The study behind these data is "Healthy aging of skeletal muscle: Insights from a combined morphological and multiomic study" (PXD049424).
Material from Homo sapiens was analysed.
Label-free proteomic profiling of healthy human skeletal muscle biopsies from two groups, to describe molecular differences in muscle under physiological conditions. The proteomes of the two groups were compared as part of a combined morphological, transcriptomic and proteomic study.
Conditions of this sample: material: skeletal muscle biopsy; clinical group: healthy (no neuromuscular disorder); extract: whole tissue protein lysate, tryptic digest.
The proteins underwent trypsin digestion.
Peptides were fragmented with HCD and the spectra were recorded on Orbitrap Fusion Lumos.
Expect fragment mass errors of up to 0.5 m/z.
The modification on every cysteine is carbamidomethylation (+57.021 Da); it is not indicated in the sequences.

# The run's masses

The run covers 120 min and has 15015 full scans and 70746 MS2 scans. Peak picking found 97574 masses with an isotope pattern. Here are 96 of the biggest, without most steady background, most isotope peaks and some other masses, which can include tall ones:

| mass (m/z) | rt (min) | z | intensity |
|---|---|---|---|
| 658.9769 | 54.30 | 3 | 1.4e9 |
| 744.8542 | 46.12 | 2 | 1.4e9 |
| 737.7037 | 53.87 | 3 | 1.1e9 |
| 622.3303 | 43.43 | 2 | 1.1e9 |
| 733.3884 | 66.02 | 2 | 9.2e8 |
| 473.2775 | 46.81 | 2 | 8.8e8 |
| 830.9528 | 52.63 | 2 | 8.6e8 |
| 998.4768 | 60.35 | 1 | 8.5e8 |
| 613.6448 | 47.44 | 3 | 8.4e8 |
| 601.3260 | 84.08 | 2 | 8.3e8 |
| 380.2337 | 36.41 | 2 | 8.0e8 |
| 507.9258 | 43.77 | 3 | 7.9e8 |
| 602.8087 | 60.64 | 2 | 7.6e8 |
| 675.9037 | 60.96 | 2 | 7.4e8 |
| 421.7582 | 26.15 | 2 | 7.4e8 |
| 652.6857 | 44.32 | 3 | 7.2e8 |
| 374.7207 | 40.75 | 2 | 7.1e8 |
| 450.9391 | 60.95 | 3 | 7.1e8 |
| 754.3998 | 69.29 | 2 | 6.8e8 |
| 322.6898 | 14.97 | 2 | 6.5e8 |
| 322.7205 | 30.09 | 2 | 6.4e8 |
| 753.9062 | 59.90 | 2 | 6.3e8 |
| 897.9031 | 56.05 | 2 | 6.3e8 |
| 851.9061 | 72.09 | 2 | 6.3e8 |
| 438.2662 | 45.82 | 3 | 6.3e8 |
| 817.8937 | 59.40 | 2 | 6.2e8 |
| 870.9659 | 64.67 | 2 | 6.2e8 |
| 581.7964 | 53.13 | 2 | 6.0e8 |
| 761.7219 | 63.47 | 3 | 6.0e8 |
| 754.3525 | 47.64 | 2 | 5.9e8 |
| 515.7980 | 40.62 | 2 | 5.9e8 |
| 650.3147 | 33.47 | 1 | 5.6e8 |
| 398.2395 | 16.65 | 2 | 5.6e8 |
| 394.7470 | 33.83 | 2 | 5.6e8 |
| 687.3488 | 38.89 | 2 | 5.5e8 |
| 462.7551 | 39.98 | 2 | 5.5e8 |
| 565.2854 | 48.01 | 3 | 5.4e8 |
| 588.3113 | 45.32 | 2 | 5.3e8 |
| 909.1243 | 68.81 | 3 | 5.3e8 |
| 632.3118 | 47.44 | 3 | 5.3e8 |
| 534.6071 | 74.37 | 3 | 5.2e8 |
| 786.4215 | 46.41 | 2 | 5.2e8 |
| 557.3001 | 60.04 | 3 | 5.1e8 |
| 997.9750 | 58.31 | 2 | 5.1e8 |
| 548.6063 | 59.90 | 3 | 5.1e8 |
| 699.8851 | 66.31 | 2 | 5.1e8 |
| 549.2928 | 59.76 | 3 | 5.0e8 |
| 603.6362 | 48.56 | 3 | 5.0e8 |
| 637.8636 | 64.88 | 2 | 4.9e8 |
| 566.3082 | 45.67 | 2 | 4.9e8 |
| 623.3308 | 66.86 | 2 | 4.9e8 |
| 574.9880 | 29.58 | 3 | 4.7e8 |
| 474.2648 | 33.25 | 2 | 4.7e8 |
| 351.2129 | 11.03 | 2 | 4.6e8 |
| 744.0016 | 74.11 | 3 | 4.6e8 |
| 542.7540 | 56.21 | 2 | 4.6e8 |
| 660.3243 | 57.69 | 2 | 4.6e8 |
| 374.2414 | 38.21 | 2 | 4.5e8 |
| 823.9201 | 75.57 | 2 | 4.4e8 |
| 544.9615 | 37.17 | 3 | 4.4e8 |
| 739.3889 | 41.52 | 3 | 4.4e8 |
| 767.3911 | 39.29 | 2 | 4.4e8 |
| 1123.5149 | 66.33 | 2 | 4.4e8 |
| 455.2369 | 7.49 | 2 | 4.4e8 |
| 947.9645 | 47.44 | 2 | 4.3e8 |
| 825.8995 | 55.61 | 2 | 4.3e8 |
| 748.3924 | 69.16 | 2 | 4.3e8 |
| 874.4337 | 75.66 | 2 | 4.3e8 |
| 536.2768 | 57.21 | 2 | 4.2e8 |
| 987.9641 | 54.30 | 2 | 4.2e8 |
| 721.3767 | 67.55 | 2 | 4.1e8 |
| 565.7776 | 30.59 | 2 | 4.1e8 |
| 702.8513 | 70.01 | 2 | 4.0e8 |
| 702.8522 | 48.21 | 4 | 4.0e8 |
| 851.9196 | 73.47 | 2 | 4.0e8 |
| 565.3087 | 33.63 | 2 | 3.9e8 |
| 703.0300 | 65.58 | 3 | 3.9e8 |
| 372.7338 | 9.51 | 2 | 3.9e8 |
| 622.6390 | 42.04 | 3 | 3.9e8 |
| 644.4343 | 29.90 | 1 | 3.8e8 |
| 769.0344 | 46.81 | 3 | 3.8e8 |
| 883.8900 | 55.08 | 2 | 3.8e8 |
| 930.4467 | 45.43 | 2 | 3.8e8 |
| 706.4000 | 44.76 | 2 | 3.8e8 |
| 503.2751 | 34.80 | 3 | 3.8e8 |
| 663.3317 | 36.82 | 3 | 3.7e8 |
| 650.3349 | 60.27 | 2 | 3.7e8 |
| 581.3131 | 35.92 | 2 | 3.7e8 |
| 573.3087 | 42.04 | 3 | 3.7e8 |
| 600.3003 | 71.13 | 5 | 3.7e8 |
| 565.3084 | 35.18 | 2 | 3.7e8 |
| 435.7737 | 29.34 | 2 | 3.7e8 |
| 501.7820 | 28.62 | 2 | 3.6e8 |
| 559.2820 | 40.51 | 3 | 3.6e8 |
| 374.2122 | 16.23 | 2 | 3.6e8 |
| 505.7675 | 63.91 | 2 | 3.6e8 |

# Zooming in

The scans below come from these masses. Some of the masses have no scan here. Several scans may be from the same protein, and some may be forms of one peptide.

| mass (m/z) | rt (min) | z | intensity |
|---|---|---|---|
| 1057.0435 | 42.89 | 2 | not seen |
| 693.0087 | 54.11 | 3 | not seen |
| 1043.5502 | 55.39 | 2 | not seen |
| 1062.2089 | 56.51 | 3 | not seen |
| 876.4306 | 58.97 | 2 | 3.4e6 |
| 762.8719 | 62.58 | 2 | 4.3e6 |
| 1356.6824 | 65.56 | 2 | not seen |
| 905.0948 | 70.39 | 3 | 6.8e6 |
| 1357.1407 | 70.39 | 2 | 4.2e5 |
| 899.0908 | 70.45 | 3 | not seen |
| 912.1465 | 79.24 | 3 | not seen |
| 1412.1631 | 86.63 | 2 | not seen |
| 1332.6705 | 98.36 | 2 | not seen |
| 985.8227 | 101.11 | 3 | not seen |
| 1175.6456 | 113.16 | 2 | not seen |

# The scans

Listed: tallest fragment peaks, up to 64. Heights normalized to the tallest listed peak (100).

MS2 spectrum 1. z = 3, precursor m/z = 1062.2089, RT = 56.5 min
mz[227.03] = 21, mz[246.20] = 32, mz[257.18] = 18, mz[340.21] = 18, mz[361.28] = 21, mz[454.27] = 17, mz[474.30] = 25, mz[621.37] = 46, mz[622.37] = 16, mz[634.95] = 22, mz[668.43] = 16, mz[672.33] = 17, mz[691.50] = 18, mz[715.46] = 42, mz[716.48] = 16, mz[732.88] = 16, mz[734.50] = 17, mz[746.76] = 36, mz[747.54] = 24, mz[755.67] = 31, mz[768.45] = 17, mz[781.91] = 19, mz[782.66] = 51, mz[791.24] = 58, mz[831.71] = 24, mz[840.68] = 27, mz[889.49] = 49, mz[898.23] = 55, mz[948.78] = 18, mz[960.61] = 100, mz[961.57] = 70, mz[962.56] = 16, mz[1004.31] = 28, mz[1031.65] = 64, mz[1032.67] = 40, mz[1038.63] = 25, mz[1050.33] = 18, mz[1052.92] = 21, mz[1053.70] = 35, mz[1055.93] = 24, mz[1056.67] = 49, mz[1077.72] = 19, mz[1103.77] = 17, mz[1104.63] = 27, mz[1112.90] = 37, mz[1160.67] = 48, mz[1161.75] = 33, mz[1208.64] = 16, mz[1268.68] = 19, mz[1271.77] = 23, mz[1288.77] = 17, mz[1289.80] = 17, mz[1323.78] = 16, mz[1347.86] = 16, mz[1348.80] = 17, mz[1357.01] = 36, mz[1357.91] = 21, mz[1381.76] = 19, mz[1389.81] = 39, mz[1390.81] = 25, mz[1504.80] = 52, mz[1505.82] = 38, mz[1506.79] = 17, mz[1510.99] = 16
Peptide call: QGASKPSRPTEEIQ(deam)AVDTQEAPEIFLDVK - moderate, 70% / QGASKPSRPTEEIQAVDTQ(deam)EAPEIFLDVK - very low, 10% / QGASKPSRPTEEIQAVDTQEAPEIFLDVK at M+1 - very low, 5%
From: Titin (TTN, Q8WZ42)
Explained peaks (top candidate):
960.61  y(8)
961.57  y(8) 13C
1031.65  y(9)
791.24  b(15)++
1504.80  y(13)
782.66  b(15)-H2O++
889.49  b(17)-H2O++
1160.67  y(10)
621.37  y(5)
1032.67  y(9) 13C
1389.81  y(12)
1505.82  y(13) 13C
1112.90  b(21)++
1357.01  y(24)++
246.20  y(2)
755.67  b(14)++
1390.81  y(12) 13C
474.30  y(4)
1271.77  y(11)-NH3
634.95  b(12)++
361.28  y(3)
1268.68  b(12)
1077.72  b(20)++
1381.76  b(13)
691.50  b(13)++
257.18  b(3)
734.50  y(6)
1288.77  y(11)
454.27  b(5)-H2O
1289.80  y(11) 13C
1510.99  b(28)-H2O++
622.37  y(5) 13C

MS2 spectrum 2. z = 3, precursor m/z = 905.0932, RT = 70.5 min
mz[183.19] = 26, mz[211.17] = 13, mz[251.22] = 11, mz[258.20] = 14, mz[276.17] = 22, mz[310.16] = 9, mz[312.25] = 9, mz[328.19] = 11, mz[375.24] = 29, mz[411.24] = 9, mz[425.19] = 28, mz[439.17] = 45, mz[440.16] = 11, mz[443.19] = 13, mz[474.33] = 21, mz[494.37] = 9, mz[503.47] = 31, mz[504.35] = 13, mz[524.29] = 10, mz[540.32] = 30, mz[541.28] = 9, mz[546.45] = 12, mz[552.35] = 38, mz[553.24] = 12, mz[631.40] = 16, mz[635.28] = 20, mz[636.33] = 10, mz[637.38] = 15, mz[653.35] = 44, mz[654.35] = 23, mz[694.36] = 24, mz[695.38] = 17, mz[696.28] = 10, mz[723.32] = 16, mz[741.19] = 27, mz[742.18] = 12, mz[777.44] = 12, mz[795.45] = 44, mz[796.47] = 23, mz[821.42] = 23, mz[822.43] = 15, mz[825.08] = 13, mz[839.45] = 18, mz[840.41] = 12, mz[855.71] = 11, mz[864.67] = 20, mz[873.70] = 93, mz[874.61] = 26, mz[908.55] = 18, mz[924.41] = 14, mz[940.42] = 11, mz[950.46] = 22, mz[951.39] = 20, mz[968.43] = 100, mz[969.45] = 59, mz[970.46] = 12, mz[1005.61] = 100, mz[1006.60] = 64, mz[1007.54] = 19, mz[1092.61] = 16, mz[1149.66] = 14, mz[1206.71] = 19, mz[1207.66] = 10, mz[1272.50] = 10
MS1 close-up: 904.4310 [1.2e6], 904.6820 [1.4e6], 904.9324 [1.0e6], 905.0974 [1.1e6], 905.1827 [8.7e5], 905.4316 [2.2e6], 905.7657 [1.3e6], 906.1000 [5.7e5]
Peptide call: DSVHLTWEPPDDDGGSPLTGYVVEK - very high, 99%
From: Titin (TTN, Q8WZ42)
Explained peaks:
968.43  b(8)
1005.61  y(9)
873.70  y(17)++
1006.60  y(9) 13C
969.45  b(8) 13C
439.17  b(4)
795.45  y(7)
653.35  b(6)
552.35  b(5)
503.47  y(9)++
375.24  y(3)
694.36  y(6)
796.47  y(7) 13C
654.35  b(6) 13C
821.42  b(7)-H2O
276.17  y(2)
950.46  b(8)-H2O
474.33  y(4)
635.28  b(6)-H2O
1206.71  y(12) or y(22)++
908.55  y(8)
839.45  b(7)
1092.61  y(10)
637.38  y(5)
822.43  b(7)-H2O 13C
258.20  y(2)-H2O
1149.66  y(11)
825.08  y(16)++
553.24  b(5) 13C
777.44  y(7)-H2O
840.41  b(7) 13C
440.16  b(4) 13C
940.42  a(8)
524.29  a(5) or b(9)-H2O++
636.33  b(6)-H2O 13C
411.24  a(4) or b(7)-H2O++

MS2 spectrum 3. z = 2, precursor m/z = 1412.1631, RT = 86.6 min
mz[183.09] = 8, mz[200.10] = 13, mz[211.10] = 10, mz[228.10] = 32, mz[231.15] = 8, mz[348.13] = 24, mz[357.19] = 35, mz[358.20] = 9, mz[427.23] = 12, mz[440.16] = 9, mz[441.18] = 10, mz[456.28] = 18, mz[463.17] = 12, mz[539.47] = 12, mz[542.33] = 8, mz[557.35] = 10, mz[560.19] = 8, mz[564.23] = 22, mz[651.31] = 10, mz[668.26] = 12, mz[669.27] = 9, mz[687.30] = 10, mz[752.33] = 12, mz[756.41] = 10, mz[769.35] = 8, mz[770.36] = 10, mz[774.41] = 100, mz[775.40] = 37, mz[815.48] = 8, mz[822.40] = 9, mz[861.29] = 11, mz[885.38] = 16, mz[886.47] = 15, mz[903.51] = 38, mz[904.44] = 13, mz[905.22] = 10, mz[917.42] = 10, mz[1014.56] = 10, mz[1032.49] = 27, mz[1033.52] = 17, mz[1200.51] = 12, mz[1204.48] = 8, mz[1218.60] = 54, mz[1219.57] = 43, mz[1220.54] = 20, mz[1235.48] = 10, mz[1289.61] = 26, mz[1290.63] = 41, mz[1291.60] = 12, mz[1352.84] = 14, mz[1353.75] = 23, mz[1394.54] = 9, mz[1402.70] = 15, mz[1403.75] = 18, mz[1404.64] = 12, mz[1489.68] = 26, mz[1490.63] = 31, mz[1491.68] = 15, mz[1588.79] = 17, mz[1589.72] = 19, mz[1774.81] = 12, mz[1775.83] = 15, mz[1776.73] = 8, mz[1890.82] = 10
Peptide call: NLEVTETFDGEVSLAWEEPLTDGGSK - very high, 99%
From: Titin (TTN, Q8WZ42)
Explained peaks:
774.41  y(8)
1218.60  y(11)
1219.57  y(11) 13C
903.51  y(9)
775.40  y(8) 13C
357.19  b(3)
228.10  b(2)
1032.49  y(10) or b(9)-NH3
1289.61  y(12)
1489.68  y(14)
348.13  y(4)
564.23  y(6)
1589.72  y(15) 13C
456.28  b(4)
1588.79  y(15)
885.38  y(9)-H2O
1775.83  y(17) 13C
1402.70  y(13)
904.44  y(9) 13C
200.10  a(2)
1774.81  y(17)
463.17  y(5)
668.26  b(6)-H2O
1200.51  y(11)-H2O
1014.56  y(10)-H2O
211.10  b(2)-NH3
756.41  y(8)-H2O
770.36  b(7)-NH3
917.42  b(8)-NH3
557.35  b(5)
1235.48  b(11)
358.20  b(3) 13C
769.35  b(7)-H2O

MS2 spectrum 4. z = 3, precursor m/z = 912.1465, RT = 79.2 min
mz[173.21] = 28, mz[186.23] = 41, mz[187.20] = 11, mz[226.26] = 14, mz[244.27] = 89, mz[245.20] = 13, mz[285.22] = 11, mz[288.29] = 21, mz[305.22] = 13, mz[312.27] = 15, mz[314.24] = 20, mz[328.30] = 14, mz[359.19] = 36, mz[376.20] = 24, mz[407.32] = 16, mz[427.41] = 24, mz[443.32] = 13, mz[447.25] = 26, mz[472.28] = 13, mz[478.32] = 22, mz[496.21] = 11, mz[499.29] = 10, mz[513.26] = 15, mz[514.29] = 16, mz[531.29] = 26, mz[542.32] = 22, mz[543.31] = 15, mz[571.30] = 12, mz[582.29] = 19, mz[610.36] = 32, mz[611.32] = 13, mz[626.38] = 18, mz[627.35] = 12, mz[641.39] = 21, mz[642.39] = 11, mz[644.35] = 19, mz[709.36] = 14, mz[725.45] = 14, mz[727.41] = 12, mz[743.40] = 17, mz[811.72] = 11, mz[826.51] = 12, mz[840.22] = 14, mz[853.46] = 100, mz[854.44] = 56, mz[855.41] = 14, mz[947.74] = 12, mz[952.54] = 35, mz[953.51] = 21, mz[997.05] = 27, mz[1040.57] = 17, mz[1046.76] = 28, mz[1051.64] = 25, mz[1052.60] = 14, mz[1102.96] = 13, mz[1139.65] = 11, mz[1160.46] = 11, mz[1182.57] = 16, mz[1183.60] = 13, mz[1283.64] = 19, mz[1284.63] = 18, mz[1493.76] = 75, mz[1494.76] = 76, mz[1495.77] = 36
Peptide call: TADQDLVVDVGKPLTMVVPYDAYPK - high, 90%
From: Titin (TTN, Q8WZ42)
Explained peaks:
853.46  y(7)
244.27  y(2)
1494.76  y(13) 13C
1493.76  y(13)
854.44  y(7) 13C
952.54  y(8)
173.21  b(2)
531.29  b(5)
1051.64  y(9)
427.41  y(7)++
478.32  y(4)
953.51  y(8) 13C
1283.64  y(11)
644.35  b(6)
626.38  b(6)-H2O
1284.63  y(11) 13C
743.40  b(7)
1182.57  y(10)
407.32  y(3)
514.29  b(5)-NH3
513.26  b(5)-H2O
725.45  b(7)-H2O
840.22  y(15)++
226.26  y(2)-H2O
1052.60  y(9) 13C
1102.96  y(20)++
1183.60  y(10) 13C
811.72  y(14)++
1160.46  y(21)++

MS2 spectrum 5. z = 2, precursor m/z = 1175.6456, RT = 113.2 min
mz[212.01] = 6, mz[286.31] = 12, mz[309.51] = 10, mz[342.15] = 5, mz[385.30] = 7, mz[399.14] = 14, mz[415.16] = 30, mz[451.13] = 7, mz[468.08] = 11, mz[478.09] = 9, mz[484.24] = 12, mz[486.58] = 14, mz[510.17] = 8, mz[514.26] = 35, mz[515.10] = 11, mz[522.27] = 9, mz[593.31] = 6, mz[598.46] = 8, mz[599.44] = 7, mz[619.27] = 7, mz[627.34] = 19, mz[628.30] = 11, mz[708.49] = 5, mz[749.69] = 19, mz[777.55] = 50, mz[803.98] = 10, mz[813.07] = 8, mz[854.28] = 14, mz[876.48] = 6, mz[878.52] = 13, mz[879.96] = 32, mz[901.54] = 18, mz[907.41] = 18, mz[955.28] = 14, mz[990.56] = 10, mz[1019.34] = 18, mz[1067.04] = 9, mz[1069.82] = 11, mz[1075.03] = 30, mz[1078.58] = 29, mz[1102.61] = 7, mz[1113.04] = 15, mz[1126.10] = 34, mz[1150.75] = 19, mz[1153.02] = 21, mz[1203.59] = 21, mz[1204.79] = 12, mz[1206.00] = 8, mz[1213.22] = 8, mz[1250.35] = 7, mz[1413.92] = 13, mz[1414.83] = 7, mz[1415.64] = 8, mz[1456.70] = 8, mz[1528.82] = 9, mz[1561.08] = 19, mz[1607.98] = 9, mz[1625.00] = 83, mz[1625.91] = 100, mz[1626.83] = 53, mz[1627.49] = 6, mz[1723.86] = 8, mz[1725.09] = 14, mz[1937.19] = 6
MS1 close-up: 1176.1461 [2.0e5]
Peptide call: DGLEVIVPNPITILVPSTGYPR - high, 90%
From: Titin (TTN, Q8WZ42)
Explained peaks:
1625.91  y(15) 13C
1625.00  y(15)
777.55  y(7)
514.26  b(5)
415.16  b(4)
1203.59  y(11)
627.34  b(6)
1413.92  y(13)
286.31  b(3)
1204.79  y(11) 13C
515.10  b(5) 13C
803.98  y(15)-H2O++
1607.98  y(15)-NH3
813.07  y(15)++
1456.70  b(14)-H2O
1723.86  y(16)
1414.83  y(13) 13C
1102.61  y(10)
593.31  y(5)
876.48  y(8)
708.49  b(7)-H2O

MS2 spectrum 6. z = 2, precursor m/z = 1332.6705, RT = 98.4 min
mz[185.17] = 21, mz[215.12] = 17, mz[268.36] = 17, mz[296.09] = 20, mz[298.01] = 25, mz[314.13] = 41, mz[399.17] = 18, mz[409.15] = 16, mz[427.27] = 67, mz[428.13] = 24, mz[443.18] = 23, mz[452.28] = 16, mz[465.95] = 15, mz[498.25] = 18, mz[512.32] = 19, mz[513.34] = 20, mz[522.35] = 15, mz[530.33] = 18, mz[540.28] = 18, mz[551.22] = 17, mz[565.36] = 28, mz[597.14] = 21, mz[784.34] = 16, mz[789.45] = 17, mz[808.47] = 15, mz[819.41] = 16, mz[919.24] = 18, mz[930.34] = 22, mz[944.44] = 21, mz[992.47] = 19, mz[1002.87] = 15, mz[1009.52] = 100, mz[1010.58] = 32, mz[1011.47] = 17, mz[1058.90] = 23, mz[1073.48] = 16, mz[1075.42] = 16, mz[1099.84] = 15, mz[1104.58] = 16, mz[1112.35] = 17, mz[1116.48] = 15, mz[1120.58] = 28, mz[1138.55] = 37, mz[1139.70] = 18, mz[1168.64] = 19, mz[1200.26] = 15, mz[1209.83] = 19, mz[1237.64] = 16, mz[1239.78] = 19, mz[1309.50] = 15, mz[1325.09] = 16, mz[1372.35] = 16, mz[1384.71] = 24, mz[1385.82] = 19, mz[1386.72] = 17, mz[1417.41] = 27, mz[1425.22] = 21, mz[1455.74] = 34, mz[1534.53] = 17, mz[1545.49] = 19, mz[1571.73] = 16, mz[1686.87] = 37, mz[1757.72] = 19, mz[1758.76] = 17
Peptide call: PSEILGPLTADDAFVEPTMDLSAFK - high, 90%
From: Titin (TTN, Q8WZ42)
Explained peaks:
1009.52  y(9)
427.27  b(4)
314.13  b(3)
1138.55  y(10)
1455.74  y(13)
1010.58  y(9) 13C
1120.58  y(10)-H2O
565.36  y(5)
1384.71  y(12)
428.13  b(4) 13C
185.17  b(2)
296.09  b(3)-H2O
992.47  y(9)-NH3
512.32  a(5)
1385.82  y(12) 13C
399.17  a(4)
1139.70  y(10) 13C
540.28  b(5)
789.45  b(8)-H2O
1237.64  y(11)
409.15  b(4)-H2O
452.28  y(4)
522.35  b(5)-H2O

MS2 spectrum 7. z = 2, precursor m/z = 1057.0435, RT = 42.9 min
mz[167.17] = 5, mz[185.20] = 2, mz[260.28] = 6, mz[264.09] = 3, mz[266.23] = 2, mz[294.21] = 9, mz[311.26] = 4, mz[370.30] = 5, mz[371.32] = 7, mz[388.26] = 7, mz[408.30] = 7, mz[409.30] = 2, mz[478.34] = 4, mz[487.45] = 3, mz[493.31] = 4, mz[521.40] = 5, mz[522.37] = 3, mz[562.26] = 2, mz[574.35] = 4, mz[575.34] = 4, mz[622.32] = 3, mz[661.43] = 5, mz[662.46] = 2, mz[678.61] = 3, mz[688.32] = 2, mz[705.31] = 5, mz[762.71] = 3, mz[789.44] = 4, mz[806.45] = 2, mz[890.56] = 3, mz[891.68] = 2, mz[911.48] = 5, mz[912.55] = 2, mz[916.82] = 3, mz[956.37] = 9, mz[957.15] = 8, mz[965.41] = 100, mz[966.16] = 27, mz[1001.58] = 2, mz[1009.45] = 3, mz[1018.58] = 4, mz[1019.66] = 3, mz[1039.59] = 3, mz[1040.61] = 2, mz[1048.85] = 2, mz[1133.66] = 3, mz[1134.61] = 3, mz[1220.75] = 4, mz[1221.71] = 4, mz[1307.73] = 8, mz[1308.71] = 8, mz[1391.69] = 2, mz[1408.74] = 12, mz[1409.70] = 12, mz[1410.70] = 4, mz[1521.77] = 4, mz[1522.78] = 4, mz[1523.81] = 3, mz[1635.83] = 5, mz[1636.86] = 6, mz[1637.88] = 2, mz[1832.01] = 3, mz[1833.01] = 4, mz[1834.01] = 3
Peptide call: PSPPVNLTSSDQTQSSVQLK - very high, 99%
From: Titin (TTN, Q8WZ42)
Explained peaks:
965.41  y(18)++
1408.74  y(13)
1409.70  y(13) 13C
956.37  y(18)-H2O++
1307.73  y(12)
388.26  y(3)
371.32  y(3)-NH3
1636.86  y(15) 13C
260.28  y(2)
167.17  b(2)-H2O
1635.83  y(15)
370.30  y(3)-H2O
661.43  y(6)
1220.75  y(11)
575.34  b(6)-NH3
1221.71  y(11) 13C
478.34  b(5)
1018.58  y(9)
1833.01  y(17) 13C
1133.66  y(10)
890.56  y(8)
487.45  y(4)
1832.01  y(17)
264.09  b(3)-H2O
662.46  y(6) 13C
1001.58  y(9)-NH3
806.45  b(8)
891.68  y(8) 13C
688.32  b(7)-NH3
1391.69  y(13)-NH3
185.20  b(2)

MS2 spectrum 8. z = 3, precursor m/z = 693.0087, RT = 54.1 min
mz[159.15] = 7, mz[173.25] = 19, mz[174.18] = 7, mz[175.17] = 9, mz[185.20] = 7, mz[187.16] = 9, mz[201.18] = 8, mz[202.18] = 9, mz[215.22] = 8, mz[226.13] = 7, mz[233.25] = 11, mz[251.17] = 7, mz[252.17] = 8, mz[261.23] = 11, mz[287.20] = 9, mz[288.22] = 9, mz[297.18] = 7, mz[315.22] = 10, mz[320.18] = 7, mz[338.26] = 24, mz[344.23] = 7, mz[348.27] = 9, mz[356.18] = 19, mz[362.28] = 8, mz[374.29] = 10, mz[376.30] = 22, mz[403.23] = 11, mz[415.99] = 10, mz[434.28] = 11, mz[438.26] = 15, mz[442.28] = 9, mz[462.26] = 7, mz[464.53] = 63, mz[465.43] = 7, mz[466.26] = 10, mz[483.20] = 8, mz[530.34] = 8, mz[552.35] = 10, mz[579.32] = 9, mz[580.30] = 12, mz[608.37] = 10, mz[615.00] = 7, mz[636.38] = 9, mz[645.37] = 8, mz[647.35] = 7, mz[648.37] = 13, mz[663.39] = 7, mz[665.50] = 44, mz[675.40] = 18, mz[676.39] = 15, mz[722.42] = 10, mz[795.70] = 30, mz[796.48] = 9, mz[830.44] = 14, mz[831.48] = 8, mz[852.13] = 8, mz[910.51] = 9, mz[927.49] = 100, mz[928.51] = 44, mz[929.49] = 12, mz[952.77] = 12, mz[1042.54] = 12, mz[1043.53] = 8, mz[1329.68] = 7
Peptide call: TANSIFLTWDPPKNDGGSR at M+1 - moderate, 75% / TANSIFLTWDPPKN(deam)DGGSR - very low, 10% / anything else - very low, 15%
From: Titin (TTN, Q8WZ42)
Explained peaks (top candidate):
927.49  y(9)
464.53  y(9)++
928.51  y(9) 13C
665.50  y(12)++
795.70  y(14)++
376.30  y(4)
173.25  b(2)
356.18  b(4)-H2O
830.44  y(8)
1042.54  y(10)
952.77  y(17)++
415.99  y(8)++
374.29  b(4)
287.20  b(3)
175.17  y(1)
348.27  y(10)+++
910.51  y(9)-NH3
1043.53  y(10) 13C
852.13  y(15)++
159.15  Imm-W
1329.68  y(12)
663.39  b(12)-H2O++

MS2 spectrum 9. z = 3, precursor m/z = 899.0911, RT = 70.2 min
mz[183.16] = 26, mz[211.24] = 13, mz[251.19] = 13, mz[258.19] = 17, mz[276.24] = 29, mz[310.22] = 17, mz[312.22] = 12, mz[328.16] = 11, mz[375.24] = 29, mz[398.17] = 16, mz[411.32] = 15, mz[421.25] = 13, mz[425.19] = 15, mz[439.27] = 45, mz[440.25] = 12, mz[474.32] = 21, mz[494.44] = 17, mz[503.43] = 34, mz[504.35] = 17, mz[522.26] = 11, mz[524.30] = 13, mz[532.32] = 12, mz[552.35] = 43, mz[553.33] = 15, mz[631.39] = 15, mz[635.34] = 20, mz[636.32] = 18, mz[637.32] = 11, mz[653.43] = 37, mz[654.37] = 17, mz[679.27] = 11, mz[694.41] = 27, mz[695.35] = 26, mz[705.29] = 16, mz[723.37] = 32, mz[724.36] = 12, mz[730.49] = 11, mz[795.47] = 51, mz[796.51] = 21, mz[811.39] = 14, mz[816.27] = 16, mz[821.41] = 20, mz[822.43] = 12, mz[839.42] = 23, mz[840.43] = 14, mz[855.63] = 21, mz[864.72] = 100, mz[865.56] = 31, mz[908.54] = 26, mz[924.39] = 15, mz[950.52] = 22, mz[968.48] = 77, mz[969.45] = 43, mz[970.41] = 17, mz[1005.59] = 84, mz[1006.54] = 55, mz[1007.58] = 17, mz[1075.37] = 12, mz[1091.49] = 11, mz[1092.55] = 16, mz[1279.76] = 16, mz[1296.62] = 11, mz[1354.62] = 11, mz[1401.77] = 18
Peptide call: DSVHLTWEPPDDD(-h2o)GGSPLTGYVVEK - very low, 25% / DSVHLTWEPPDD(-h2o)DGGSPLTGYVVEK - very low, 25% / DSVHLTWEPPD(-h2o)DDGGSPLTGYVVEK - very low, 25% / DSVHLTWEPPDDDGGS(-h2o)PLTGYVVEK - very low, 10% / anything else - very low, 15%
From: Titin (TTN, Q8WZ42)
Explained peaks (top candidate):
864.72  y(17)++
1005.59  y(9)
968.48  b(8)
1006.54  y(9) 13C
795.47  y(7)
439.27  b(4)
552.35  b(5)
969.45  b(8) 13C
653.43  b(6)
503.43  y(9)++
276.24  y(2)
375.24  y(3)
694.41  y(6)
908.54  y(8)
839.42  b(7)
796.51  y(7) 13C
855.63  y(17)-H2O++
474.32  y(4)
821.41  b(7)-H2O
635.34  b(6)-H2O
654.37  b(6) 13C
258.19  y(2)-H2O
816.27  y(16)++
1092.55  y(10)
553.33  b(5) 13C
840.43  b(7) 13C
811.39  a(7)
524.30  a(5) or b(9)-H2O++
421.25  b(4)-H2O
822.43  b(7)-H2O 13C
440.25  b(4) 13C

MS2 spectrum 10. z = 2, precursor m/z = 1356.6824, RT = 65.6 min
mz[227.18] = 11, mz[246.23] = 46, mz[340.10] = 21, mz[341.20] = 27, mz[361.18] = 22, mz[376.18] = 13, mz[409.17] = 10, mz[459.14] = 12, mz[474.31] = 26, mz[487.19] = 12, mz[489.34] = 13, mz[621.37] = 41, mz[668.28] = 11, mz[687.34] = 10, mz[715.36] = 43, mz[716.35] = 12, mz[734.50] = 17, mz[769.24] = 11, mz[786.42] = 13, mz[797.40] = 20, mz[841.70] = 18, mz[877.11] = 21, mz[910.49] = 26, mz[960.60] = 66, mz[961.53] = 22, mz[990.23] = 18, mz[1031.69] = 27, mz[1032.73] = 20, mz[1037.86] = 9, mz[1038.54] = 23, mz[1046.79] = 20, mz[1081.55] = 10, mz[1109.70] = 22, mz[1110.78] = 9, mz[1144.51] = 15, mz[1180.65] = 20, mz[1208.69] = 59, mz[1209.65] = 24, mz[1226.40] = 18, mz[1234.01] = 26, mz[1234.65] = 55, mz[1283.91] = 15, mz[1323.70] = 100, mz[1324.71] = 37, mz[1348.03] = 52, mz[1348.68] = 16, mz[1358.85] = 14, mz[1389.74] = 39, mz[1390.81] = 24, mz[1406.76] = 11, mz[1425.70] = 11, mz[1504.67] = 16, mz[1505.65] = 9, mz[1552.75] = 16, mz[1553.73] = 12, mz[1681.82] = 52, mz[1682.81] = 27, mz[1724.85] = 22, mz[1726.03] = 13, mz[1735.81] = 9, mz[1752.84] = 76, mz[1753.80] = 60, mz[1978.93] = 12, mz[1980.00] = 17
Peptide call: PSRPTEEIQAVDTQEAPEIFLDVK - very high, 99%
From: Titin (TTN, Q8WZ42)
Explained peaks:
1323.70  b(12)
1752.84  b(16)
960.60  y(8)
1753.80  b(16) 13C
1208.69  b(11)
1681.82  b(15)
1348.03  parent-H2O++
246.23  y(2)
621.37  y(5)
1389.74  y(12)
1324.71  b(12) 13C
1682.81  b(15) 13C
1031.69  y(9)
341.20  b(3)
910.49  b(8)
474.31  y(4)
1390.81  y(12) 13C
1209.65  b(11) 13C
1038.54  b(9)
1724.85  a(16)
1109.70  b(10)
361.18  y(3)
961.53  y(8) 13C
877.11  b(16)++
1180.65  a(11)
1032.73  y(9) 13C
797.40  b(7)
990.23  b(18)++
734.50  y(6)
1980.00  b(18) 13C
1348.68  parent-NH3++
1552.75  b(14)
1504.67  y(13)
1553.73  b(14) 13C
1978.93  b(18)
1406.76  b(13)-H2O
668.28  b(6)
1081.55  a(10)
1735.81  b(16)-NH3
1505.65  y(13) 13C
1110.78  b(10) 13C

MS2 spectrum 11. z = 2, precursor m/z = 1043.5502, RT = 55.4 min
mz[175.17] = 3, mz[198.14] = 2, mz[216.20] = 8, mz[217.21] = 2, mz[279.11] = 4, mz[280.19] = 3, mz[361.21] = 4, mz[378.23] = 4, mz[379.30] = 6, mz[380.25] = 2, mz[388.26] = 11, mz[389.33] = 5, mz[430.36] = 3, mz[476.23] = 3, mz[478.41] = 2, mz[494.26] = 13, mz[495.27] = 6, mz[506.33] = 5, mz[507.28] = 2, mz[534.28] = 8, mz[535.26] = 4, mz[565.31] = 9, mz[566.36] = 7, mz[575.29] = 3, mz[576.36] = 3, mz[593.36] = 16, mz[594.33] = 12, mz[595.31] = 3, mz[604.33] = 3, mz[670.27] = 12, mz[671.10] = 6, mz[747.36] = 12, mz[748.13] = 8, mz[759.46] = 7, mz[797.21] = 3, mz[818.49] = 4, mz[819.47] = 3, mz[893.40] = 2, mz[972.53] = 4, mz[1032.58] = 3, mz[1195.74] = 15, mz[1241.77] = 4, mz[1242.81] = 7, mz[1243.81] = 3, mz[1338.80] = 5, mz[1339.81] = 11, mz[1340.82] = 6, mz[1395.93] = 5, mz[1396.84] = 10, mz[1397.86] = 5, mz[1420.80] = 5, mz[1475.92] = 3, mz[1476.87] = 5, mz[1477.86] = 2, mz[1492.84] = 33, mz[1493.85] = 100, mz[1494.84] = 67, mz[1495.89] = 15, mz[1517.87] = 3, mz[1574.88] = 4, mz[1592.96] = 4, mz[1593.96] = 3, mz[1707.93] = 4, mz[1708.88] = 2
Peptide call: SKYDVPGPPLN(deam)VTITDVNR - moderate, 80% / anything else - very low, 20%
From: Titin (TTN, Q8WZ42), if the peptide is right
Explained peaks:
1493.85  y(14)
1494.84  y(14) 13C
593.36  b(5)
494.26  b(4)
747.36  b(7)
670.27  y(12)++
388.26  y(3)
1339.81  y(12)
1396.84  y(13)
565.31  a(5)
216.20  b(2)
1242.81  y(11)
1340.82  y(12) 13C
495.27  b(4) 13C
379.30  b(3)
1397.86  y(13) 13C
1476.87  y(14)-NH3
818.49  y(7)
1574.88  y(15)-H2O
1592.96  y(15)
361.21  b(3)-H2O
1707.93  y(16)
1475.92  y(14)-H2O
1032.58  y(9)
576.36  b(5)-NH3
604.33  y(5)
797.21  y(15)++
476.23  b(4)-H2O
575.29  b(5)-H2O
1243.81  y(11) 13C
1593.96  y(15) 13C
175.17  y(1)
1708.88  y(16) 13C
1477.86  y(14)-NH3 13C
198.14  b(2)-H2O

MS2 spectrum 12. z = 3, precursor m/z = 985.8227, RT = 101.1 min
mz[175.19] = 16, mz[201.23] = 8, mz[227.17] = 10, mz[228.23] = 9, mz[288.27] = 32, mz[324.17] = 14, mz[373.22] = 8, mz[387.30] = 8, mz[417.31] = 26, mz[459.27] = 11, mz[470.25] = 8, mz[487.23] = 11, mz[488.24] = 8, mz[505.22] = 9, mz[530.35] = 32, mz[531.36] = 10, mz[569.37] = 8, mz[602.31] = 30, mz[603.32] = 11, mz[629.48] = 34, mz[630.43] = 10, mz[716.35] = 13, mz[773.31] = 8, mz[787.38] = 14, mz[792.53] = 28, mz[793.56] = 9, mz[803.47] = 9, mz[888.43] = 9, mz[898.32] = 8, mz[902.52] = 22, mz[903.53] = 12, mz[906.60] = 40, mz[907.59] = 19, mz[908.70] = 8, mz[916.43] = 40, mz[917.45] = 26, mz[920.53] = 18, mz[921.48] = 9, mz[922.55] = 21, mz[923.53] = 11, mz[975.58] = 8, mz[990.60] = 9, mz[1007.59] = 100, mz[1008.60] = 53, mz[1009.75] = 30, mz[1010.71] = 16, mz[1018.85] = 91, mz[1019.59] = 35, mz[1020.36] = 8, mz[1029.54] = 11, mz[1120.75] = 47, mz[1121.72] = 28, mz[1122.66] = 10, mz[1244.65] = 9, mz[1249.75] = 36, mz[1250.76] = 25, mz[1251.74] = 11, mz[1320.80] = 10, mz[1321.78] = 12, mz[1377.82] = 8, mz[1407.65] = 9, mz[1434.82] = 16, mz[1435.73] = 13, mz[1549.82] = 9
Peptide call: FGVSLTWEPPEYDGGAEITNYVIELR - very high, 99%
From: Titin (TTN, Q8WZ42)
Explained peaks:
1007.59  y(8)
1018.85  y(18)++
1008.60  y(8) 13C
1120.75  y(9)
906.60  y(7)
1249.75  y(10)
629.48  y(5)
288.27  y(2)
530.35  y(4)
792.53  y(6)
1121.72  y(9) 13C
417.31  y(3)
1250.76  y(10) 13C
902.52  b(8)-H2O
907.59  y(7) 13C
920.53  b(8)
175.19  y(1)
1434.82  y(13)
1435.73  y(13) 13C
903.53  b(8)-H2O 13C
630.43  y(5) 13C
531.36  y(4) 13C
1320.80  y(11)
793.56  y(6) 13C
990.60  y(8)-NH3
1549.82  y(14)
373.22  b(4)-H2O
1377.82  y(12)

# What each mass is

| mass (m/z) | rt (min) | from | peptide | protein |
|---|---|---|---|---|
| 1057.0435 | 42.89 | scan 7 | PSPPVNLTSSDQTQSSVQLK | TTN |
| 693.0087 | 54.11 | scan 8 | TANSIFLTWDPPKNDGGSR at M+1 (uncertain) | TTN |
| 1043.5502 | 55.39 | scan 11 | SKYDVPGPPLN(deam)VTITDVNR (uncertain) | TTN, if the peptide is right |
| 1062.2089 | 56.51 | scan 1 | QGASKPSRPTEEIQ(deam)AVDTQEAPEIFLDVK (modification uncertain) | TTN |
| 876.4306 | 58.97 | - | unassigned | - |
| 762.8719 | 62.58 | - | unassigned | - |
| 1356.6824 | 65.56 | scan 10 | PSRPTEEIQAVDTQEAPEIFLDVK | TTN |
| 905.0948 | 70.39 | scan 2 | DSVHLTWEPPDDDGGSPLTGYVVEK | TTN |
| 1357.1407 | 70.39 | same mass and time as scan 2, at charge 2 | DSVHLTWEPPDDDGGSPLTGYVVEK | TTN |
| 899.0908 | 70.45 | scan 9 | DSVHLTWEPPDDD(-h2o)GGSPLTGYVVEK (site uncertain) | TTN |
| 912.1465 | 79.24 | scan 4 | TADQDLVVDVGKPLTMVVPYDAYPK | TTN |
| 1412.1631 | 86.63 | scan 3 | NLEVTETFDGEVSLAWEEPLTDGGSK | TTN |
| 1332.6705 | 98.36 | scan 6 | PSEILGPLTADDAFVEPTMDLSAFK | TTN |
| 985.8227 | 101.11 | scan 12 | FGVSLTWEPPEYDGGAEITNYVIELR | TTN |
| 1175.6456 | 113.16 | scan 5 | DGLEVIVPNPITILVPSTGYPR | TTN |

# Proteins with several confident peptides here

- Scans 1, 2, 3, 4, 5, 6, 7, 8, 9, 10 and 12: 10 peptides of Titin (TTN, Q8WZ42). These scans cover residues 13931-13955, 14022-14047, 14132-14157, 14219-14238, 14304-14350, 14429-14453, 14527-14545 and 14594-14622 of its 34350 residues. Scan 11 may belong here too.